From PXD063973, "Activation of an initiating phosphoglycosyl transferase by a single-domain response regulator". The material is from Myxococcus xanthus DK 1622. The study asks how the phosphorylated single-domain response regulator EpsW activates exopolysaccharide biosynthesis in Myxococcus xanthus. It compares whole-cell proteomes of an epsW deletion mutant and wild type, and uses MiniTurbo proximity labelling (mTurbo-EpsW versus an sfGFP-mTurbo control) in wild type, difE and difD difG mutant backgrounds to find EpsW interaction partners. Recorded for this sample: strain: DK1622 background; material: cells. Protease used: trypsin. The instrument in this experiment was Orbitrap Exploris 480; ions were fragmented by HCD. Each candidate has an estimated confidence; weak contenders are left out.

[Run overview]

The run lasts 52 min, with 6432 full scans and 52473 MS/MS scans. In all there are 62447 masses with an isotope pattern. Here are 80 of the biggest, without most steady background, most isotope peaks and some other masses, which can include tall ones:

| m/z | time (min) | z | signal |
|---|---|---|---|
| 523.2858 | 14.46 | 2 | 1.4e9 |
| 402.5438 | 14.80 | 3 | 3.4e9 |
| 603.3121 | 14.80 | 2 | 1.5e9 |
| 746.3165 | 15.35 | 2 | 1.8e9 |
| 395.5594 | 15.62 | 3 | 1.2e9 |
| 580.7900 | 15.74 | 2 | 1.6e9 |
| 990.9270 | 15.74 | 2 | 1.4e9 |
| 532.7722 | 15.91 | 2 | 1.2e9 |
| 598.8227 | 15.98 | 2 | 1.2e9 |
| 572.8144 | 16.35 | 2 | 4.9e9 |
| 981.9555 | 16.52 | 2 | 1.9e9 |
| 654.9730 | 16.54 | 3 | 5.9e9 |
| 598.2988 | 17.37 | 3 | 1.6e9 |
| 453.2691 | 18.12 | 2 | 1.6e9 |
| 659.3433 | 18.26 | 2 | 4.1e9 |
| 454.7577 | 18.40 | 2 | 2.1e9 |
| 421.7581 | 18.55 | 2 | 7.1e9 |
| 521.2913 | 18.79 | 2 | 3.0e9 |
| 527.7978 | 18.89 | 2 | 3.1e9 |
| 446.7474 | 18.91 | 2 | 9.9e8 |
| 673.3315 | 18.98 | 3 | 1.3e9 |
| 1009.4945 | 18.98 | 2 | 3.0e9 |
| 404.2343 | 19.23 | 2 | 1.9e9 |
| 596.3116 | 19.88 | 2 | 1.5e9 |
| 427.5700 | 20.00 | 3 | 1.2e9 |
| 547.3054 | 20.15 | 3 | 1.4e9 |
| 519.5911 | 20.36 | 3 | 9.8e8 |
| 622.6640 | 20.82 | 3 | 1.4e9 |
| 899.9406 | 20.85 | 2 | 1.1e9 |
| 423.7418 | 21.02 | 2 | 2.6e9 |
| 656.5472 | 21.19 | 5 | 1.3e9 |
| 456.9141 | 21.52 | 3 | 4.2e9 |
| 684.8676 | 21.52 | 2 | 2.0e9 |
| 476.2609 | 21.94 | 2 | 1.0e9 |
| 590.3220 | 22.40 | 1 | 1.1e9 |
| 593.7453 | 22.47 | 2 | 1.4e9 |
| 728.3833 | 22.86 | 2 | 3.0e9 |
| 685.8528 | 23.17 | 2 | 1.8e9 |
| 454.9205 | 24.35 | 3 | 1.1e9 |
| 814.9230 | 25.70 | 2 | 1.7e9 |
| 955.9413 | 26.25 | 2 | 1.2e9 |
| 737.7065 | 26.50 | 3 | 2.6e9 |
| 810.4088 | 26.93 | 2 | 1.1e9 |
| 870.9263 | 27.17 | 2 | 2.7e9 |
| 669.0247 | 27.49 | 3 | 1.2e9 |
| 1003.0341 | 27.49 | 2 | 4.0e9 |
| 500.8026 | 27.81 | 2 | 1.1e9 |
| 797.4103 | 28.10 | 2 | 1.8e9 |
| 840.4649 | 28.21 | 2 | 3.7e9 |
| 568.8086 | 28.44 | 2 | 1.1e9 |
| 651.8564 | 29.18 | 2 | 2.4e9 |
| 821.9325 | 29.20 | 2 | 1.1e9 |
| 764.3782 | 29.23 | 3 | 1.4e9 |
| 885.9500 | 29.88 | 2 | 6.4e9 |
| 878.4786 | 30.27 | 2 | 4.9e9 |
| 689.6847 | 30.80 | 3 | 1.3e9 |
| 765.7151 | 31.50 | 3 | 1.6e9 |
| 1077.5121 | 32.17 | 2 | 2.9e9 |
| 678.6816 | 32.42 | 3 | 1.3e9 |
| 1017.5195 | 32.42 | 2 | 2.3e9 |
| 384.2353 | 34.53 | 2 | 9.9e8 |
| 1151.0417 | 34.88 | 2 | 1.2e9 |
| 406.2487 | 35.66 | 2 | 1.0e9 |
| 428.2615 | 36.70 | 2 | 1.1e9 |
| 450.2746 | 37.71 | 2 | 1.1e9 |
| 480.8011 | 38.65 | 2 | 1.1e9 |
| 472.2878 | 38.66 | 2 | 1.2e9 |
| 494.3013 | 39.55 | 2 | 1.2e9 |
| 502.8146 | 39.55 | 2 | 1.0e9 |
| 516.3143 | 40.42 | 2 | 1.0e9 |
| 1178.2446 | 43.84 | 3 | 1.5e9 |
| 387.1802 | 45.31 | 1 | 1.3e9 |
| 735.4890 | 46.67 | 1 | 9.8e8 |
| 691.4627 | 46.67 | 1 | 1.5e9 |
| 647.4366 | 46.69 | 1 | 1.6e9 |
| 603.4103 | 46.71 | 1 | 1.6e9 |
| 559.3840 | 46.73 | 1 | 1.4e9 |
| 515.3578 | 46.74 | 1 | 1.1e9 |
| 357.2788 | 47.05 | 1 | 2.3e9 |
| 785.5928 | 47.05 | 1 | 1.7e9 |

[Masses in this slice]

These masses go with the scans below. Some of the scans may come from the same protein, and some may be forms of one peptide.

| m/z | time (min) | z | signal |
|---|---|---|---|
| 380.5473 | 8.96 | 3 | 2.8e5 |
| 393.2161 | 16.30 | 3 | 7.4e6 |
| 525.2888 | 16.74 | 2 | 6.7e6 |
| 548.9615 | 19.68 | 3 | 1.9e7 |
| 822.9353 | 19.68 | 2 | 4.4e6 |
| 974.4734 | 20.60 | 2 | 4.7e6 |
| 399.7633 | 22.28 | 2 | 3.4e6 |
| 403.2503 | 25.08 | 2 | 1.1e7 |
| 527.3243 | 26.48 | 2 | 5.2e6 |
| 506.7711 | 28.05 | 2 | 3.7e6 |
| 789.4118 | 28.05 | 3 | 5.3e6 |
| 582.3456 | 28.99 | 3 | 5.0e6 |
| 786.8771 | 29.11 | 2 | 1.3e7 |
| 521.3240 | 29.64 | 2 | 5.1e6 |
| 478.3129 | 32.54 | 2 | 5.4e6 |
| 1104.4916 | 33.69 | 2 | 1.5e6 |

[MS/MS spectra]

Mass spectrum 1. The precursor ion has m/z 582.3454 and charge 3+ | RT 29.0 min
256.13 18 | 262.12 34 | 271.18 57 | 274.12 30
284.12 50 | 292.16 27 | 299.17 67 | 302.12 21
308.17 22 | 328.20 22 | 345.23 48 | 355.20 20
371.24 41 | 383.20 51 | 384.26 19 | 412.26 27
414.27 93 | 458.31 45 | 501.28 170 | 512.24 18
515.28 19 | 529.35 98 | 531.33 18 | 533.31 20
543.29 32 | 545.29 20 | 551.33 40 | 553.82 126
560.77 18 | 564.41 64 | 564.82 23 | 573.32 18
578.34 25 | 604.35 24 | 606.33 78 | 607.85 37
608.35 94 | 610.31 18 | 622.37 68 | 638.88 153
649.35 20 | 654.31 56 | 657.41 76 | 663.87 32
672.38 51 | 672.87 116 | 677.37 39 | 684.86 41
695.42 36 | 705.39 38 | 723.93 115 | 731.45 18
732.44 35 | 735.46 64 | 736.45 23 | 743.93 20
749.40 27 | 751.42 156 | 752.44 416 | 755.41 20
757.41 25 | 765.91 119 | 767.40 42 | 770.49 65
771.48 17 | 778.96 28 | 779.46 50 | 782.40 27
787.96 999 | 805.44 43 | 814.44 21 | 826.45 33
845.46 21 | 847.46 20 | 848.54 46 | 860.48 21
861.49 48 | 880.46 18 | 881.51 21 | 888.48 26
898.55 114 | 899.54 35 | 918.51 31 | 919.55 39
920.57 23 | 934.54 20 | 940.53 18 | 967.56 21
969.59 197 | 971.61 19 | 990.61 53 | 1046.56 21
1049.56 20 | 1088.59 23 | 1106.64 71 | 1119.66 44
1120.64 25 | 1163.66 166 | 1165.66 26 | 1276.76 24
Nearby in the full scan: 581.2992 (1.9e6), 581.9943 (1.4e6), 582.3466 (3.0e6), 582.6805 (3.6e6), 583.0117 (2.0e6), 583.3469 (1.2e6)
Proposed sequence: AVAGGLLGHAQLQALVAR - confident, 99%
Fragment matches: y16(2+) = 787.96, y15(2+) = 752.44, y9 = 969.59, y11 = 1163.66, y12(2+) = 638.88, y10(2+) = 553.82, y14(2+) = 723.93, y8 = 898.55, y5 = 529.35, y6 = 657.41, y10 = 1106.64, b4 = 299.17, y7 = 770.49, a4 = 271.18, y16-NH3(2+) = 779.46, y3 = 345.23, y4 = 458.31, y13(2+) = 695.42, int. QALV = 412.26, y12 = 1276.76, y3-NH3 = 328.20, int. LGH = 308.17, y15-NH3(2+) = 743.93
Further peaks fit a co-eluting peptide: IEPGEVEAALLAHPAVK, charge 3, m/z 581.99; its peaks: y4 = 414.27, y5 = 551.33, y6 = 622.37, y8 = 848.54, y10 = 990.61, y11 = 1119.66

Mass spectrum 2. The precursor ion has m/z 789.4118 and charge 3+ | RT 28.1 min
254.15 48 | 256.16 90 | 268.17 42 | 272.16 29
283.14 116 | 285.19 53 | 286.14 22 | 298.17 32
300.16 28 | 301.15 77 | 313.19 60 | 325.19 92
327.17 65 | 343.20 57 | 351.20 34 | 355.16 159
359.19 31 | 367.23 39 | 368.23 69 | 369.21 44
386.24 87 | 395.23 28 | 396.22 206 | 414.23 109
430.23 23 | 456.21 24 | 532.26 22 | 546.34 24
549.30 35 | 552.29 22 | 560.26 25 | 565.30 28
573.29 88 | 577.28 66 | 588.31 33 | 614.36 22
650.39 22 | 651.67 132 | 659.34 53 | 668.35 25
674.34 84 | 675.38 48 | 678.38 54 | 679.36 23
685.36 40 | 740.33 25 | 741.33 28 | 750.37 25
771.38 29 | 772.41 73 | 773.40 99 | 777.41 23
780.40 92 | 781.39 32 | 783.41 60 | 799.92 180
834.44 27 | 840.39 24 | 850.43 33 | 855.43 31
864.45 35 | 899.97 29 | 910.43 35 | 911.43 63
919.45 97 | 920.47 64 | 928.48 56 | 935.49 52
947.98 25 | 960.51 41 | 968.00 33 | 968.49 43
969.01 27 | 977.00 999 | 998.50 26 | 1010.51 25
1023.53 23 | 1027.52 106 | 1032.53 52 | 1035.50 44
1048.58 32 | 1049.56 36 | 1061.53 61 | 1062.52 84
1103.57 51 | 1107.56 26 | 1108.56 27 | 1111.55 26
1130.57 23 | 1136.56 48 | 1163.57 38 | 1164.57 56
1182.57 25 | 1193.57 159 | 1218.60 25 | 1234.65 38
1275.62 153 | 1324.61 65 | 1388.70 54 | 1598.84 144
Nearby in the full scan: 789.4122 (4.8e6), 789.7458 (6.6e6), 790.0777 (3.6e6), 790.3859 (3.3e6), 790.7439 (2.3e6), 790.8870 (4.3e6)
Proposed sequence: LGAATPGAEPLLGDALEDESGKVR - confident, 99%
Fragment matches: y19(2+) = 977.00, b5-H2O = 396.22, y15(2+) = 799.92, int. PGAE = 355.16, y12 = 1275.62, y15 = 1598.84, b5 = 414.23, y20(2+) = 1027.52, y8 = 919.45, a5 = 386.24, int. GAAT = 301.15, int. ATPG = 327.17, parent-H2O(3+) = 783.41, b4 = 313.19, y18(2+) = 928.48, y13 = 1388.70, a4 = 285.19, y9 = 1032.53, y10 = 1103.57, y6 = 675.38, y19-NH3(2+) = 968.49, b11-H2O = 960.51, y16(2+) = 864.45, y19-H2O(2+) = 968.00, y16-H2O(2+) = 855.43, y17(2+) = 899.97, int. PGAEPL = 565.30, int. DAL = 300.16, y11 = 1218.60, b9-H2O = 750.37, y5 = 546.34, y10(2+) = 552.29, int. LGD = 286.14
Further peaks fit a co-eluting peptide: AALMGTDFVTPDDVK, charge 2, m/z 790.39; its peaks: b3 = 256.16, y5 = 573.29, y6 = 674.34, y8 = 920.47, y9 = 1035.50, y11 = 1193.57, y12 = 1324.61

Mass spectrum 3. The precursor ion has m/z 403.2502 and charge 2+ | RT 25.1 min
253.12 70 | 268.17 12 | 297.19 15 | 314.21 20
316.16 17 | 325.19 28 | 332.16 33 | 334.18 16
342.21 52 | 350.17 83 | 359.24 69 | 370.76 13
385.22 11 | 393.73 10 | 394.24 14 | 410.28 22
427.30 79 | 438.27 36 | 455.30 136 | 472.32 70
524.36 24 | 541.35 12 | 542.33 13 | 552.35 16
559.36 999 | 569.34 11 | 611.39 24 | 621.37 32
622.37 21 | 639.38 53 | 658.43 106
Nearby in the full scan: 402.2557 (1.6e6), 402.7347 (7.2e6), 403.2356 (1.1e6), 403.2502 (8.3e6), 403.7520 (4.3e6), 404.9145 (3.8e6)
Proposed sequence: FVSLLAR - probable, 95%
Fragment matches: y5 = 559.36, y4-NH3 = 455.30, y6 = 658.43, y4 = 472.32, y3 = 359.24, y3-NH3 = 342.21, int. SLL = 314.21, b3-H2O = 316.16, b3 = 334.18, b5-H2O = 542.33, y5-H2O = 541.35

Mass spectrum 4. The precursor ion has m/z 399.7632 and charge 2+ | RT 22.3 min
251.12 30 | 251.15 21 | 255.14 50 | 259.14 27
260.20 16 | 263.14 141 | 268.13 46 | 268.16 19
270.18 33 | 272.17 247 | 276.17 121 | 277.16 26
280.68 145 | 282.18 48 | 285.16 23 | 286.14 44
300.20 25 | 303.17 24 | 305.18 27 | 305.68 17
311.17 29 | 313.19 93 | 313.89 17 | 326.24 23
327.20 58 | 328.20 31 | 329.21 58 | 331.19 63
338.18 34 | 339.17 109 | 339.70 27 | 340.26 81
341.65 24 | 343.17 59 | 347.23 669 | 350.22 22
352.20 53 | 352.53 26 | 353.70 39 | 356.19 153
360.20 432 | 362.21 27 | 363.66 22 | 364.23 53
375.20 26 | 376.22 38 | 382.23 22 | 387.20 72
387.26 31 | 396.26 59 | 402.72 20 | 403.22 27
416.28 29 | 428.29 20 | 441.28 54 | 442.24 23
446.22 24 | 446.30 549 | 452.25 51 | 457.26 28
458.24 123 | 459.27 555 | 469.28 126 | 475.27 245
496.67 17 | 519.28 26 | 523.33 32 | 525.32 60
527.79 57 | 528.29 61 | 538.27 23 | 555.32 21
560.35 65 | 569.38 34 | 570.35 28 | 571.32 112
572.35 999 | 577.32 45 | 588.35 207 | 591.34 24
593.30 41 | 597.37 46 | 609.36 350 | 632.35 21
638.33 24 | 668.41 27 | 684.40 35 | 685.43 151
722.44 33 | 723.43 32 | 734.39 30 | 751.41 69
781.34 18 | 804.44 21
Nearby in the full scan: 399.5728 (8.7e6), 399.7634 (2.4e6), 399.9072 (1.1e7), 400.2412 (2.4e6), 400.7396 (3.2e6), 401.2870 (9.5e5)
Proposed sequence: LLLVGGAR - probable, 95%
Fragment matches: y6 = 572.35, y5 = 459.27, y4 = 360.20, y7 = 685.43, b3 = 340.26, y4-NH3 = 343.17, int. LVGG = 327.20, int. LVG = 270.18, y7-NH3 = 668.41, y5-NH3 = 442.24, y6-NH3 = 555.32
Further peaks fit a co-eluting peptide: FKAQIYVLSK, charge 3, m/z 399.57; its peaks: b2 = 276.17, y3 = 347.23, y4 = 446.30, b4 = 475.27, b5 = 588.35, y5 = 609.36, y6 = 722.44, b6 = 751.41

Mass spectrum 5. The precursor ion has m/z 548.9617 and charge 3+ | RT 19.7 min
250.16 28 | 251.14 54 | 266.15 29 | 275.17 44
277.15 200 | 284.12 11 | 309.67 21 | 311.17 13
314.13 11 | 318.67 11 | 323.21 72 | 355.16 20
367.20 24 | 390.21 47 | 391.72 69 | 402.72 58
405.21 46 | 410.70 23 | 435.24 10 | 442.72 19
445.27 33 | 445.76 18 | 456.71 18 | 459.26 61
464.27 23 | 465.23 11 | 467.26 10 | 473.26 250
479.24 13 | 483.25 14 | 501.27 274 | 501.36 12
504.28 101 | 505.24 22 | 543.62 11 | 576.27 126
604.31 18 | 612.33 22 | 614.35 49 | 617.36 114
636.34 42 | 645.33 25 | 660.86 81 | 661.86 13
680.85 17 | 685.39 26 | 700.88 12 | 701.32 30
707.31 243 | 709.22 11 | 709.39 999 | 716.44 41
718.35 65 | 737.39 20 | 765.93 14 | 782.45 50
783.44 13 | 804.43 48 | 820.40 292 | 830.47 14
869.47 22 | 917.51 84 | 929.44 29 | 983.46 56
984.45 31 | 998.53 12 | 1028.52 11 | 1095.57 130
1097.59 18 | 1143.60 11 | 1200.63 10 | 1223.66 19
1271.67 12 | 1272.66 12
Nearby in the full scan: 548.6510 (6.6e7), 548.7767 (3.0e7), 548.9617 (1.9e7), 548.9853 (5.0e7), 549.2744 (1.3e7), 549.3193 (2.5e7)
Proposed sequence: KAFEAGNPNVLVTER - probable, 90%
Fragment matches: y5 = 617.36, y4 = 504.28, b7 = 718.35, y3 = 405.21, y6 = 716.44, b7-NH3 = 701.32, b9 = 929.44, y8(2+) = 464.27, b9-NH3(2+) = 456.71, b6 = 604.31, y7 = 830.47, b10 = 1028.52, b9(2+) = 465.23
Further peaks fit a co-eluting peptide: ILPPKPESPALPEGAK, charge 3, m/z 548.65; its peaks: y3 = 275.17, y5 = 501.27, y6 = 614.35, y7 = 685.39, y9 = 869.47, y11 = 1095.57, y12 = 1223.66

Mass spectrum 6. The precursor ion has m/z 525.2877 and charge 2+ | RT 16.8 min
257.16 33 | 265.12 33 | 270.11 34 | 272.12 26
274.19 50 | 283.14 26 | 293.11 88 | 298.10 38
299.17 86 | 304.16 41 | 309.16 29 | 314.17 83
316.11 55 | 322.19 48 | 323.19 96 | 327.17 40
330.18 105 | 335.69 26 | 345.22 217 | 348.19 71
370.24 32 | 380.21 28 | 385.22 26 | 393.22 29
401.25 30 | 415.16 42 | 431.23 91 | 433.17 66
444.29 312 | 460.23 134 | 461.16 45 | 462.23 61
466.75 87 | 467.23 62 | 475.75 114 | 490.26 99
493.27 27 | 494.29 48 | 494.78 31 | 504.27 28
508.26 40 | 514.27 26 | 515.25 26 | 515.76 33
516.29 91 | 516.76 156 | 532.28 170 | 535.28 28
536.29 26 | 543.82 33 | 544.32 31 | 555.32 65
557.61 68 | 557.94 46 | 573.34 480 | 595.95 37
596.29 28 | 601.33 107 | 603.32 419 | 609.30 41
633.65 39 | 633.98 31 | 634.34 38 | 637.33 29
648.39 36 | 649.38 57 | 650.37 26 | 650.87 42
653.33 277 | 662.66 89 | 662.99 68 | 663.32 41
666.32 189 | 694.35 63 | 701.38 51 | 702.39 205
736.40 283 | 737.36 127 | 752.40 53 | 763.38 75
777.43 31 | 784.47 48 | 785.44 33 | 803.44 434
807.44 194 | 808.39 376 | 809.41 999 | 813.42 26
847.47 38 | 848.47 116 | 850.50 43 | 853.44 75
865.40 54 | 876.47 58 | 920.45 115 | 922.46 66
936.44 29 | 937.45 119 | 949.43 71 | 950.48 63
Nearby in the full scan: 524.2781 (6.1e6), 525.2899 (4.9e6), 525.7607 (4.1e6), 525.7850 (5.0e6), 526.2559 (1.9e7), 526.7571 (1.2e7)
Proposed sequence: VFTVATGAQR - probable, 90%
Fragment matches: y8 = 803.44, y6 = 603.32, y7 = 702.39, y5 = 532.28, y9(2+) = 475.75, b6-H2O = 601.33, b3-H2O = 330.18, parent-H2O(2+) = 516.29, y4 = 431.23, y9-H2O(2+) = 466.75, b3 = 348.19, y8-H2O(2+) = 393.22, y5-H2O = 514.27, y5-NH3 = 515.25
Further peaks fit a co-eluting peptide: EDAYEVAVR, charge 2, m/z 526.25; its peaks: y2 = 274.19, b3 = 316.11, y3 = 345.22, y4 = 444.29, y5 = 573.34, y6 = 736.40, y7 = 807.44, y8 = 922.46

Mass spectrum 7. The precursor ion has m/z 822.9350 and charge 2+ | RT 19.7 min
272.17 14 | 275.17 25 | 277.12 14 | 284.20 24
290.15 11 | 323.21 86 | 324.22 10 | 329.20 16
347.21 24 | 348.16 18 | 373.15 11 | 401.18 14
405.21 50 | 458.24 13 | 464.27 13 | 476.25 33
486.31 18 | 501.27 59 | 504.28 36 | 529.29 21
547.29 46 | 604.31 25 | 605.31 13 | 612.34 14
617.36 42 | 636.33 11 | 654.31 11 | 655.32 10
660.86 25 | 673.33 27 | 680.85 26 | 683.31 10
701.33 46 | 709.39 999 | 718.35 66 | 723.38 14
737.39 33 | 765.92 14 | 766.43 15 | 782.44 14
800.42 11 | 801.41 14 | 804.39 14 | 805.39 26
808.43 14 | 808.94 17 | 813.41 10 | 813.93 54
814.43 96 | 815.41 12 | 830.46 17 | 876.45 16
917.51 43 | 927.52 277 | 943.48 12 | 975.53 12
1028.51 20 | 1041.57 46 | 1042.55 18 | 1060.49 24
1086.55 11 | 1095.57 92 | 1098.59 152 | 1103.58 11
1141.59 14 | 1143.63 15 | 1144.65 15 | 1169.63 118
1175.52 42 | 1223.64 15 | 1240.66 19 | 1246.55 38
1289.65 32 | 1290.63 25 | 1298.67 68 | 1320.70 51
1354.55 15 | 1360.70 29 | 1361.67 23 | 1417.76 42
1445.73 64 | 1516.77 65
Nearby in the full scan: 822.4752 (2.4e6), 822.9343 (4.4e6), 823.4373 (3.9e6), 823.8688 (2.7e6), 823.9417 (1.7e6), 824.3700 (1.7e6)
The same neutral mass as scan 5, in a different charge state and at about the same time. The peaks in common include that scan's b6, b7, b10, y3, y4, y5, y7 and y8(2+).
Proposed sequence: KAFEAGNPNVLVTER - confident, 99%
Fragment matches: y8 = 927.52, y10 = 1098.59, y11 = 1169.63, parent-NH3(2+) = 814.43, y12 = 1298.67, b7 = 718.35, y14 = 1516.77, y13 = 1445.73, parent-H2O(2+) = 813.93, y3 = 405.21, y9 = 1041.57, b7-NH3 = 701.33, b5 = 547.29, y5 = 617.36, y4 = 504.28, b4 = 476.25, b6 = 604.31, b3 = 347.21, b10 = 1028.51, b12 = 1240.66, int. AFE = 348.16, y7 = 830.46, b3-H2O = 329.20, b12-NH3 = 1223.64, b11 = 1141.59, y13(2+) = 723.38, b4-H2O = 458.24, y8(2+) = 464.27, b8 = 815.41
Further peaks fit a co-eluting peptide: DVWADGSDGSQPDGIK, charge 2, m/z 823.87; its peaks: b3 = 401.18, y8 = 801.41, y11 = 1060.49, y12 = 1175.52, y13 = 1246.55

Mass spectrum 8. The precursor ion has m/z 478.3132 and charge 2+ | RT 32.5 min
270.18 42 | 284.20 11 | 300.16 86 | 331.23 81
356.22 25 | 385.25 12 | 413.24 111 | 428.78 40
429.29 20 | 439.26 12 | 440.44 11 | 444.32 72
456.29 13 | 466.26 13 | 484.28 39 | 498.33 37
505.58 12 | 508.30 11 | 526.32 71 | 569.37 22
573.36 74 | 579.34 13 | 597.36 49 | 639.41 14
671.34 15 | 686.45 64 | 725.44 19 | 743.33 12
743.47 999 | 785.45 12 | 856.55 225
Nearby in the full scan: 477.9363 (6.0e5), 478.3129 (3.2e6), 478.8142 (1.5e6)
Proposed sequence: VLGLELLAK - confident, 99%
Fragment matches: y7 = 743.47, y8 = 856.55, int. LGLE = 413.24, int. GLE = 300.16, y3 = 331.23, y5 = 573.36, y4 = 444.32, y6 = 686.45, b3 = 270.18, y8(2+) = 428.78, int. LEL = 356.22, int. LGL = 284.20

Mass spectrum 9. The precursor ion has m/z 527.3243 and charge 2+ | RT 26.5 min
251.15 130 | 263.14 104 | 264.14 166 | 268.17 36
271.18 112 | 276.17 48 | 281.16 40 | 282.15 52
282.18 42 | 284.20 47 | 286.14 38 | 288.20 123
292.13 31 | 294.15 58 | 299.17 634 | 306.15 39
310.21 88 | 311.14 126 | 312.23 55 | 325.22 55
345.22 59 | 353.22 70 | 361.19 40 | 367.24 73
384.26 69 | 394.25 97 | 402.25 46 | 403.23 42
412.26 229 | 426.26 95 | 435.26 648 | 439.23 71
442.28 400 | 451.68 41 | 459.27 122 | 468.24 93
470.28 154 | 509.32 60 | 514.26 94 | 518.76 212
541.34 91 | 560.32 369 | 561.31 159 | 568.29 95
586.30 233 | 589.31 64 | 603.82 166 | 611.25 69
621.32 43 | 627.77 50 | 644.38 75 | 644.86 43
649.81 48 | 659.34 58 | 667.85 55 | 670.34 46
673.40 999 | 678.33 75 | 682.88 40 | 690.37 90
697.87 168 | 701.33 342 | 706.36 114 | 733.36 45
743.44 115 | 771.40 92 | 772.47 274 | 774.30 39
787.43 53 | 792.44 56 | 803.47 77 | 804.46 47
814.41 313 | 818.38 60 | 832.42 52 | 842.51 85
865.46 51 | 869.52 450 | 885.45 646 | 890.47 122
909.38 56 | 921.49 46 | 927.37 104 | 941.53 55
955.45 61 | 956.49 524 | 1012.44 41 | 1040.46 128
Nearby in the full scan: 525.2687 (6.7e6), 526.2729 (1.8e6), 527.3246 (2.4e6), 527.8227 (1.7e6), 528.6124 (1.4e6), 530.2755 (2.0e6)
Proposed sequence: ALPVLTGNLR - confident, 99%
Fragment matches: y6 = 673.40, y8(2+) = 435.26, y8 = 869.52, y5 = 560.32, y7 = 772.47, y2 = 288.20, y4 = 459.27, y2-NH3 = 271.18, y8-H2O(2+) = 426.26, int. LPV = 310.21, y3 = 402.25, b3 = 282.18

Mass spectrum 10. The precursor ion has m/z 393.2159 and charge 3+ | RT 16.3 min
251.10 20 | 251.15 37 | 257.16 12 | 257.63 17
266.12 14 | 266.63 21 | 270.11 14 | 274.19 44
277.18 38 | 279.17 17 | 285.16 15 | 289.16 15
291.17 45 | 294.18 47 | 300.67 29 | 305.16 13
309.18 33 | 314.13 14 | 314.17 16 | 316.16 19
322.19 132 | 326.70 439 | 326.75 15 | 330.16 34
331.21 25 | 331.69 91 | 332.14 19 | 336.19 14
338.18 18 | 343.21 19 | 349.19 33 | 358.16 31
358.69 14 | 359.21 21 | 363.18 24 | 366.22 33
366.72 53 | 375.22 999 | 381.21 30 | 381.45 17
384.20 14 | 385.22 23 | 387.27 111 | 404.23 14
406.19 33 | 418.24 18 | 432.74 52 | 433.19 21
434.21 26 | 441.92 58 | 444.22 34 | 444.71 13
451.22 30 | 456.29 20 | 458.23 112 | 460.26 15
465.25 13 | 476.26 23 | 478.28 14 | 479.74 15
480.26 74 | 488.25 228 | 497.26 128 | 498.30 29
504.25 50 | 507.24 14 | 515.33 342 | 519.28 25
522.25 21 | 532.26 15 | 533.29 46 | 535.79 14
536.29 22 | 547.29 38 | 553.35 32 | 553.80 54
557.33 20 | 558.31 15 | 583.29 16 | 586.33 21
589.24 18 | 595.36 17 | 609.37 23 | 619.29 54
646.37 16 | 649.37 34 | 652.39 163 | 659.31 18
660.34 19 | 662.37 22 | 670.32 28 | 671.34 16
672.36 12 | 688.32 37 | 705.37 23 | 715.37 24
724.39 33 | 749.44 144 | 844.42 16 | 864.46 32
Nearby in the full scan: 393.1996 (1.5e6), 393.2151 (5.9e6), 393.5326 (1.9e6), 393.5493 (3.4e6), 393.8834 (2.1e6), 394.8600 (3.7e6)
Proposed sequence: ALEDPHQLVR - confident, 99%
Fragment matches: y6(2+) = 375.22, y5(2+) = 326.70, y4 = 515.33, y8-H2O(2+) = 488.25, y5 = 652.39, y6 = 749.44, y8(2+) = 497.26, y3 = 387.27, y9(2+) = 553.80, y7(2+) = 432.74, y2 = 274.19, b8-NH3(2+) = 444.22, y7 = 864.46, y4-NH3 = 498.30, int. PHQ = 363.18, int. PHQL = 476.26, b3 = 314.17, int. HQLV = 478.28, int. HQ = 266.12, y2-NH3 = 257.16

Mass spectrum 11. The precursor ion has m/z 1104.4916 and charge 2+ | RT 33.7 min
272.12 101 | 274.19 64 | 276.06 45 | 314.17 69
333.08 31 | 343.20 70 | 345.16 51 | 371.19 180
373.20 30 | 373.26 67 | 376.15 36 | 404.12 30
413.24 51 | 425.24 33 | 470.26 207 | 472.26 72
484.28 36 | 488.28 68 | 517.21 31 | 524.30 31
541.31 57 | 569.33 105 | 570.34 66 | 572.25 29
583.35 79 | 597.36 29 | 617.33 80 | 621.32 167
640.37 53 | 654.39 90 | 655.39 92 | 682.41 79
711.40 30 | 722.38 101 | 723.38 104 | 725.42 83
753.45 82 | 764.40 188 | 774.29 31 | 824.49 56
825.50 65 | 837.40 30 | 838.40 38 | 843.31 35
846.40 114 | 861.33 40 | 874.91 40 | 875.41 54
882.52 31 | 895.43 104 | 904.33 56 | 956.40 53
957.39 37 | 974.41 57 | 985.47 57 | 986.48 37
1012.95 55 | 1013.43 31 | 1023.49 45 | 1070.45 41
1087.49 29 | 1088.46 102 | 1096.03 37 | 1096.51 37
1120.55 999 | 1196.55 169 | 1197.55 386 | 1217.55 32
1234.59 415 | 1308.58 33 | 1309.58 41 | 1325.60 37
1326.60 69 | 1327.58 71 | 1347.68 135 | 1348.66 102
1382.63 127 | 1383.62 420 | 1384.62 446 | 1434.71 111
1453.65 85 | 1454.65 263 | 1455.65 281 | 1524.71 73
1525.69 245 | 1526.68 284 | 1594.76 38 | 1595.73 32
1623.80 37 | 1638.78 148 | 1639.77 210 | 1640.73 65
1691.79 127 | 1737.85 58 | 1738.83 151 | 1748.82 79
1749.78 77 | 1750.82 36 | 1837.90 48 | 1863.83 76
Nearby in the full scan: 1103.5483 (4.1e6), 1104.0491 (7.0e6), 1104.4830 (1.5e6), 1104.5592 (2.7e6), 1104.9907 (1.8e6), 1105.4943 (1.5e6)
Proposed sequence: ALC[Carbamidomethyl]DGPC[Carbamidomethyl]SLNPQMFEDVVR - probable, 90%
Fragment matches: y9 = 1120.55, y10 = 1234.59, y6 = 764.40, y11 = 1347.68, y14 = 1691.79, y14(2+) = 846.40, y12 = 1434.71, y7 = 895.43, b10 = 1088.46, y5 = 617.33, y15 = 1748.82, y16 = 1863.83, int. DVV = 314.17, y4 = 488.28, y3 = 373.26, y2 = 274.19, b9 = 974.41, y15(2+) iso1 = 875.41, b9-H2O = 956.40, b3 = 345.16, y8 = 1023.49, b10-H2O = 1070.45, y15(2+) = 874.91, b8 = 861.33, y13 = 1594.76, b8-H2O = 843.31, y10-NH3 = 1217.55, int. C[Carbamidomethyl]DG = 333.08, b7 = 774.29, b5 = 517.21, y14-H2O(2+) = 837.40, int. PC[Carbamidomethyl]SLN = 572.25
Further peaks fit a co-eluting peptide: GVDVVVLAAGEPDFDTPDYVK, charge 2, m/z 1103.55; its peaks: b3 = 272.12, b4 = 371.19, b5 = 470.26, b6 = 569.33, y5 = 621.32, b7 = 682.41, y6 = 722.38, b8 = 753.45, b9 = 824.49, y10 = 1196.55, y11 = 1325.60, y13 = 1453.65

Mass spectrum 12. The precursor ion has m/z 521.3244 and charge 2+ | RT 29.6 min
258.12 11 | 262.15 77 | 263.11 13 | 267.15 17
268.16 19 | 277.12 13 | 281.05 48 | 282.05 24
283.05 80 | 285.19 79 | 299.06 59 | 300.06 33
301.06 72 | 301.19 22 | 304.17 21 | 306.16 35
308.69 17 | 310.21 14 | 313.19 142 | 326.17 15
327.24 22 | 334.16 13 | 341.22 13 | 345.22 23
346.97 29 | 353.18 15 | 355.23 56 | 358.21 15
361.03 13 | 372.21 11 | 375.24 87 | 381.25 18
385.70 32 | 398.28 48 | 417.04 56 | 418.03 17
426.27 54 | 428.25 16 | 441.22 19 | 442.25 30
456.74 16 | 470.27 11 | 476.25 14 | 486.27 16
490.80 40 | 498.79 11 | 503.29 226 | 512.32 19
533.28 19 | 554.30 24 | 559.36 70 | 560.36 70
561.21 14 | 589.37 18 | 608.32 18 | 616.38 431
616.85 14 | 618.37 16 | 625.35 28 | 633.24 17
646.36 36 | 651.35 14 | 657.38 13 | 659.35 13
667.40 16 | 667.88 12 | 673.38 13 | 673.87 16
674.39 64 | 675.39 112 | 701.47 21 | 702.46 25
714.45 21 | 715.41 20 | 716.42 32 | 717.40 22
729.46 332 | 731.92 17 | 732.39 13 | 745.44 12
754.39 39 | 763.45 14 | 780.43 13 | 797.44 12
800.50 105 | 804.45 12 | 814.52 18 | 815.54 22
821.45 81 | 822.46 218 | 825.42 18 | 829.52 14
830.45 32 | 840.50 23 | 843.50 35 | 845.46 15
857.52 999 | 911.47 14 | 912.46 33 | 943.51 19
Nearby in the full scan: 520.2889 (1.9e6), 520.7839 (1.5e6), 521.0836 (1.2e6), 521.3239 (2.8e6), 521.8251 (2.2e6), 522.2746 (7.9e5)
Proposed sequence: ALGALLQLSR - confident, 99%
Fragment matches: y8 = 857.52, y5 = 616.38, y6 = 729.46, y4 = 503.29, b4 = 313.19, y7 = 800.50, y3 = 375.24, a4 = 285.19, y2 = 262.15, int. LLQ = 355.23, b5 = 426.27, y8-NH3 = 840.50, parent-H2O(2+) = 512.32, y5(2+) = 308.69, y4-NH3 = 486.27, y3-NH3 = 358.21

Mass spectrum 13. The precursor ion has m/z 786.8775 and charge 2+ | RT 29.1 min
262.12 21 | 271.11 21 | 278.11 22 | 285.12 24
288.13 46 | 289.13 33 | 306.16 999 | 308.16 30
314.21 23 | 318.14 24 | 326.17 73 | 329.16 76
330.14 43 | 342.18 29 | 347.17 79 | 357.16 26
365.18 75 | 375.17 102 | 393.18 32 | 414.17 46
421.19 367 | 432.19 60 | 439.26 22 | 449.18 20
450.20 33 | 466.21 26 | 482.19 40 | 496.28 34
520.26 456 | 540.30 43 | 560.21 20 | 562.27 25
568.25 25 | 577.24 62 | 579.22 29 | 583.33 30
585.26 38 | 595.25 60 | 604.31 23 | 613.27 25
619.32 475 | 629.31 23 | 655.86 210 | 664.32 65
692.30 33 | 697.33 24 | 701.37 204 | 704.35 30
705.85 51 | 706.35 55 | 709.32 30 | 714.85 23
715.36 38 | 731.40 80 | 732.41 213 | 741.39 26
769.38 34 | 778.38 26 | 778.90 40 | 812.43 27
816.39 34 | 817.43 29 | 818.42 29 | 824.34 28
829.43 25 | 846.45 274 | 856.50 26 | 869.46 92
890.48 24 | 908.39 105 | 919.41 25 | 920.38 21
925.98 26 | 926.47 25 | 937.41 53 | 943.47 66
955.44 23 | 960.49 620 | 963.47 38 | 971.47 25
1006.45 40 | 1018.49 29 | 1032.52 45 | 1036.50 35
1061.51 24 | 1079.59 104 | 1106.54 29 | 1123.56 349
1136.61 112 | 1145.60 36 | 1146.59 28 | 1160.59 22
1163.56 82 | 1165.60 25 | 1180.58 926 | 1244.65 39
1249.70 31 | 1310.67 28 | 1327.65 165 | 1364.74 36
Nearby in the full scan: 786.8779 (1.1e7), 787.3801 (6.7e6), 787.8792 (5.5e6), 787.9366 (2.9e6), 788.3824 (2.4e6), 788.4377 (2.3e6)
Proposed sequence: GSTFGYNNLVVDMR - confident, 99%
Fragment matches: y2 = 306.16, y10 = 1180.58, y8 = 960.49, y5 = 619.32, y4 = 520.26, y3 = 421.19, y9 = 1123.56, y7 = 846.45, y6 = 732.41, y11 = 1327.65, b4-H2O = 375.17, y10-NH3 = 1163.56, a4 = 365.18, y8-NH3 = 943.47, y11(2+) = 664.32, b6-H2O = 595.25, b5-H2O = 432.19, y12-H2O(2+) iso1 = 706.35, b9-NH3 = 937.41, y12-H2O(2+) = 705.85, y12(2+) iso1 = 715.36, b5 = 450.20, y2-NH3 = 289.13, b4 = 393.18, int. NNL = 342.18, y7-NH3 = 829.43, y12(2+) = 714.85, int. YN = 278.11

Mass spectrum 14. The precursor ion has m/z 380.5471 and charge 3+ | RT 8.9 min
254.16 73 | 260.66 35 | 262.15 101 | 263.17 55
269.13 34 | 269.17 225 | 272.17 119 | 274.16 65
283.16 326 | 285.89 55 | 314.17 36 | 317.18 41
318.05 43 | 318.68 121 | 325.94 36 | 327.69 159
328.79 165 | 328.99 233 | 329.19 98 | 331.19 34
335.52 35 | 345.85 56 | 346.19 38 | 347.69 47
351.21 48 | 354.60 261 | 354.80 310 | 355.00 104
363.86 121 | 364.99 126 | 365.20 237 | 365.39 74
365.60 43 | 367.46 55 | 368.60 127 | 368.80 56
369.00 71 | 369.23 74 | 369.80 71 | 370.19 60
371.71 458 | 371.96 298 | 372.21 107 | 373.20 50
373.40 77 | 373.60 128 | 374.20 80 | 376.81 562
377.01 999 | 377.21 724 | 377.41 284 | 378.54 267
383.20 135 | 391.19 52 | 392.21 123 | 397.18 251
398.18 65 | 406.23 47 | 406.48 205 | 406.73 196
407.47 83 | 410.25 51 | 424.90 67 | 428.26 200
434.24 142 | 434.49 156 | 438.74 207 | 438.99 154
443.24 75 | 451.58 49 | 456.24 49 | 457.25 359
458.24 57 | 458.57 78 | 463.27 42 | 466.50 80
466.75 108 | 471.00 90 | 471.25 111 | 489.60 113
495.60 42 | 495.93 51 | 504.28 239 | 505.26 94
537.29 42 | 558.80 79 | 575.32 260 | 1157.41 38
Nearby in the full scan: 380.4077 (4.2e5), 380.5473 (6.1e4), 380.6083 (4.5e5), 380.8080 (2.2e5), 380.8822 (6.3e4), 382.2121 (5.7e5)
Proposed sequence: RALSHALESR - probable, 90%
Fragment matches: b5(2+) = 283.16, y5 = 575.32, y4 = 504.28, b4 = 428.26, b6(2+) = 318.68, y2 = 262.15, b5-H2O(2+) = 274.16, y3 = 391.19, b4-H2O = 410.25

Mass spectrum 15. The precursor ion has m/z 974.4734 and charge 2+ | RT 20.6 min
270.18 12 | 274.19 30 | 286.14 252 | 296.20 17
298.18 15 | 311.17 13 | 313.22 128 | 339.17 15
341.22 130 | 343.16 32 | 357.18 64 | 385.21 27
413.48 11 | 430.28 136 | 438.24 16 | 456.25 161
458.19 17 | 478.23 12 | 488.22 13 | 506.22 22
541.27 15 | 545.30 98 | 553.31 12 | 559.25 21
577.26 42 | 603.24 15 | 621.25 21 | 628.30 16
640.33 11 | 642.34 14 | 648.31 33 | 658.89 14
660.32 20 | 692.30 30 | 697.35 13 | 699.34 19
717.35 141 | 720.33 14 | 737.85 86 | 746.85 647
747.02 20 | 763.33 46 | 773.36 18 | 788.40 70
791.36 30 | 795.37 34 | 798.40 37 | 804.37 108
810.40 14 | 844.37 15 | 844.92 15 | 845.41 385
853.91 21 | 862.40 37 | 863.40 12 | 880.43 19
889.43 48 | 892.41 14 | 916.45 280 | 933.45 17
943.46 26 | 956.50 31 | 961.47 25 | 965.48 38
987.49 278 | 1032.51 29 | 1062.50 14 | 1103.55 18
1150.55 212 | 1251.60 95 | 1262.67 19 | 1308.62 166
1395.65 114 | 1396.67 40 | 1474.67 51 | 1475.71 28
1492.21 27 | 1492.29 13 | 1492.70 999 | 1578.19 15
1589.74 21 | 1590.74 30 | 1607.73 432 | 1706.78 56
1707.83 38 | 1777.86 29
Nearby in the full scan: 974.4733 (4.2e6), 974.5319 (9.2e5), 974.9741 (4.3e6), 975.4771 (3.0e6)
Proposed sequence: AVAVDPSGTYAAGAGDDGVVR - confident, 99%
Fragment matches: y16 = 1492.70, y16(2+) = 746.85, y17 = 1607.73, y9 = 845.41, y10 = 916.45, y11 = 987.49, int. AVD = 286.14, y12 = 1150.55, y14 = 1308.62, b5 = 456.25, y7 = 717.35, y4 = 430.28, b4 = 341.22, a4 = 313.22, y15 = 1395.65, y17(2+) = 804.37, y5 = 545.30, y13 = 1251.60, y16-H2O(2+) = 737.85, y8 = 788.40, y18 = 1706.78, y16-H2O = 1474.67, y19(2+) = 889.43, int. PSGTYA = 577.26, parent-H2O(2+) = 965.48, b9 = 798.40, y17-H2O(2+) = 795.37, int. PSGT = 343.16, y17-H2O iso1 = 1590.74, y2 = 274.19, b11 = 1032.51, y19 = 1777.86, int. VAVD = 385.21, b10-H2O = 943.46, b10 = 961.47, int. PSGTY = 506.22, y18(2+) = 853.91, y17-H2O = 1589.74, y6 = 660.32, y19-H2O(2+) = 880.43, y7-H2O = 699.34, b12 = 1103.55, b5-H2O = 438.24, b8 = 697.35, b6 = 553.31, int. VAV = 270.18, b7 = 640.33

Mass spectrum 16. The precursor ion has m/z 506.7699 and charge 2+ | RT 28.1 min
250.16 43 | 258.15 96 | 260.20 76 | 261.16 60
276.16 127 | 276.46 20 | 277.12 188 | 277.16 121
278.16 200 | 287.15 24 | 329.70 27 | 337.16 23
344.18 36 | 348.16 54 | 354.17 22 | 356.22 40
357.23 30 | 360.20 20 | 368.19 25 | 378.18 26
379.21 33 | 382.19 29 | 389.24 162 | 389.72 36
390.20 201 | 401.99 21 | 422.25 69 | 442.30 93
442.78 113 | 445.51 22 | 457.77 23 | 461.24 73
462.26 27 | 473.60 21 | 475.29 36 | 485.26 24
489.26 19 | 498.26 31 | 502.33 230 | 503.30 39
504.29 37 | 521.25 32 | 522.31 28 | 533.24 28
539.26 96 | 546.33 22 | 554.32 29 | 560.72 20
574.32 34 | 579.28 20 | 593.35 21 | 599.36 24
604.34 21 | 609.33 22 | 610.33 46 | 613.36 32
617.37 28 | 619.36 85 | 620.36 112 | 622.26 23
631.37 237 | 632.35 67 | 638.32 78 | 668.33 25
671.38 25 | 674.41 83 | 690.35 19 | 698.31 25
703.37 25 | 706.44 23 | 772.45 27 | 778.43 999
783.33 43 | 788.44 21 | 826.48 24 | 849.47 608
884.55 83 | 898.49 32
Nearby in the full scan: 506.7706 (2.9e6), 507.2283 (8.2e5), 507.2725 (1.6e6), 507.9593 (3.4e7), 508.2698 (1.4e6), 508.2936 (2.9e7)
Proposed sequence: YAFELLEK - confident, 99%
Fragment matches: y6 = 778.43, y7 = 849.47, y5 = 631.37, y4 = 502.33, int. FEL = 390.20, int. FE = 277.12, y3 = 389.24, y2-H2O = 258.15, int. AFEL = 461.24, int. AFE = 348.16, int. ELL = 356.22, y6(2+) = 389.72, y5-H2O = 613.36, parent-NH3(2+) = 498.26, int. ELLE = 485.26

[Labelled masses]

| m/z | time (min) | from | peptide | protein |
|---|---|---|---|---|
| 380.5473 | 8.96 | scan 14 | RALSHALESR | WD domain G-beta repeat/PBS lyase HEAT-like repeat protein (Q1DFZ8) |
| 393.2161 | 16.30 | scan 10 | ALEDPHQLVR | WD domain G-beta repeat/PBS lyase HEAT-like repeat protein (Q1DFZ8) |
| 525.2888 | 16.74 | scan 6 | VFTVATGAQR | WD domain G-beta repeat/PBS lyase HEAT-like repeat protein (Q1DFZ8) |
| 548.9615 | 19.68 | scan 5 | KAFEAGNPNVLVTER | kdsA |
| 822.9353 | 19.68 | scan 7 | KAFEAGNPNVLVTER | kdsA |
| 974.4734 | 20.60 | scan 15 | AVAVDPSGTYAAGAGDDGVVR | WD domain G-beta repeat/PBS lyase HEAT-like repeat protein (Q1DFZ8) |
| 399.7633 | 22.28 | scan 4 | LLLVGGAR | WD domain G-beta repeat/PBS lyase HEAT-like repeat protein (Q1DFZ8) |
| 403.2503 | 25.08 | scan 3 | FVSLLAR | kdsA |
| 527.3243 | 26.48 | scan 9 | ALPVLTGNLR | WD domain G-beta repeat/PBS lyase HEAT-like repeat protein (Q1DFZ8) |
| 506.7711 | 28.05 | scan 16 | YAFELLEK | WD domain G-beta repeat/PBS lyase HEAT-like repeat protein (Q1DFZ8) |
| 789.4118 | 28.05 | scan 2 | LGAATPGAEPLLGDALEDESGKVR | WD domain G-beta repeat/PBS lyase HEAT-like repeat protein (Q1DFZ8) |
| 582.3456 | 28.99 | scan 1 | AVAGGLLGHAQLQALVAR | WD domain G-beta repeat/PBS lyase HEAT-like repeat protein (Q1DFZ8) |
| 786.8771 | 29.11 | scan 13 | GSTFGYNNLVVDMR | kdsA |
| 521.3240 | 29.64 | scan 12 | ALGALLQLSR | WD domain G-beta repeat/PBS lyase HEAT-like repeat protein (Q1DFZ8) |
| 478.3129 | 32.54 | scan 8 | VLGLELLAK | WD domain G-beta repeat/PBS lyase HEAT-like repeat protein (Q1DFZ8) |
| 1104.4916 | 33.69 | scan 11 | ALC[Carbamidomethyl]DGPC[Carbamidomethyl]SLNPQMFEDVVR | kdsA |

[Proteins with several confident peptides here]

- Scans 1, 2, 4, 6, 8, 9, 10, 12, 14, 15 and 16: 11 peptides of WD domain G-beta repeat/PBS lyase HEAT-like repeat protein (MXAN_0142, Q1DFZ8). These scans cover residues 22-29, 141-171, 439-447, 509-526, 548-557, 645-654, 733-756, 1030-1039, 1309-1318 and 1381-1388 of its 2179 residues.
- Scans 3, 5, 7, 11 and 13: 4 peptides of 3-deoxy-8-phosphooctulonate synthase (kdsA, Q1DDB8). These scans cover residues 155-183, 219-225 and 246-264 of its 278 residues.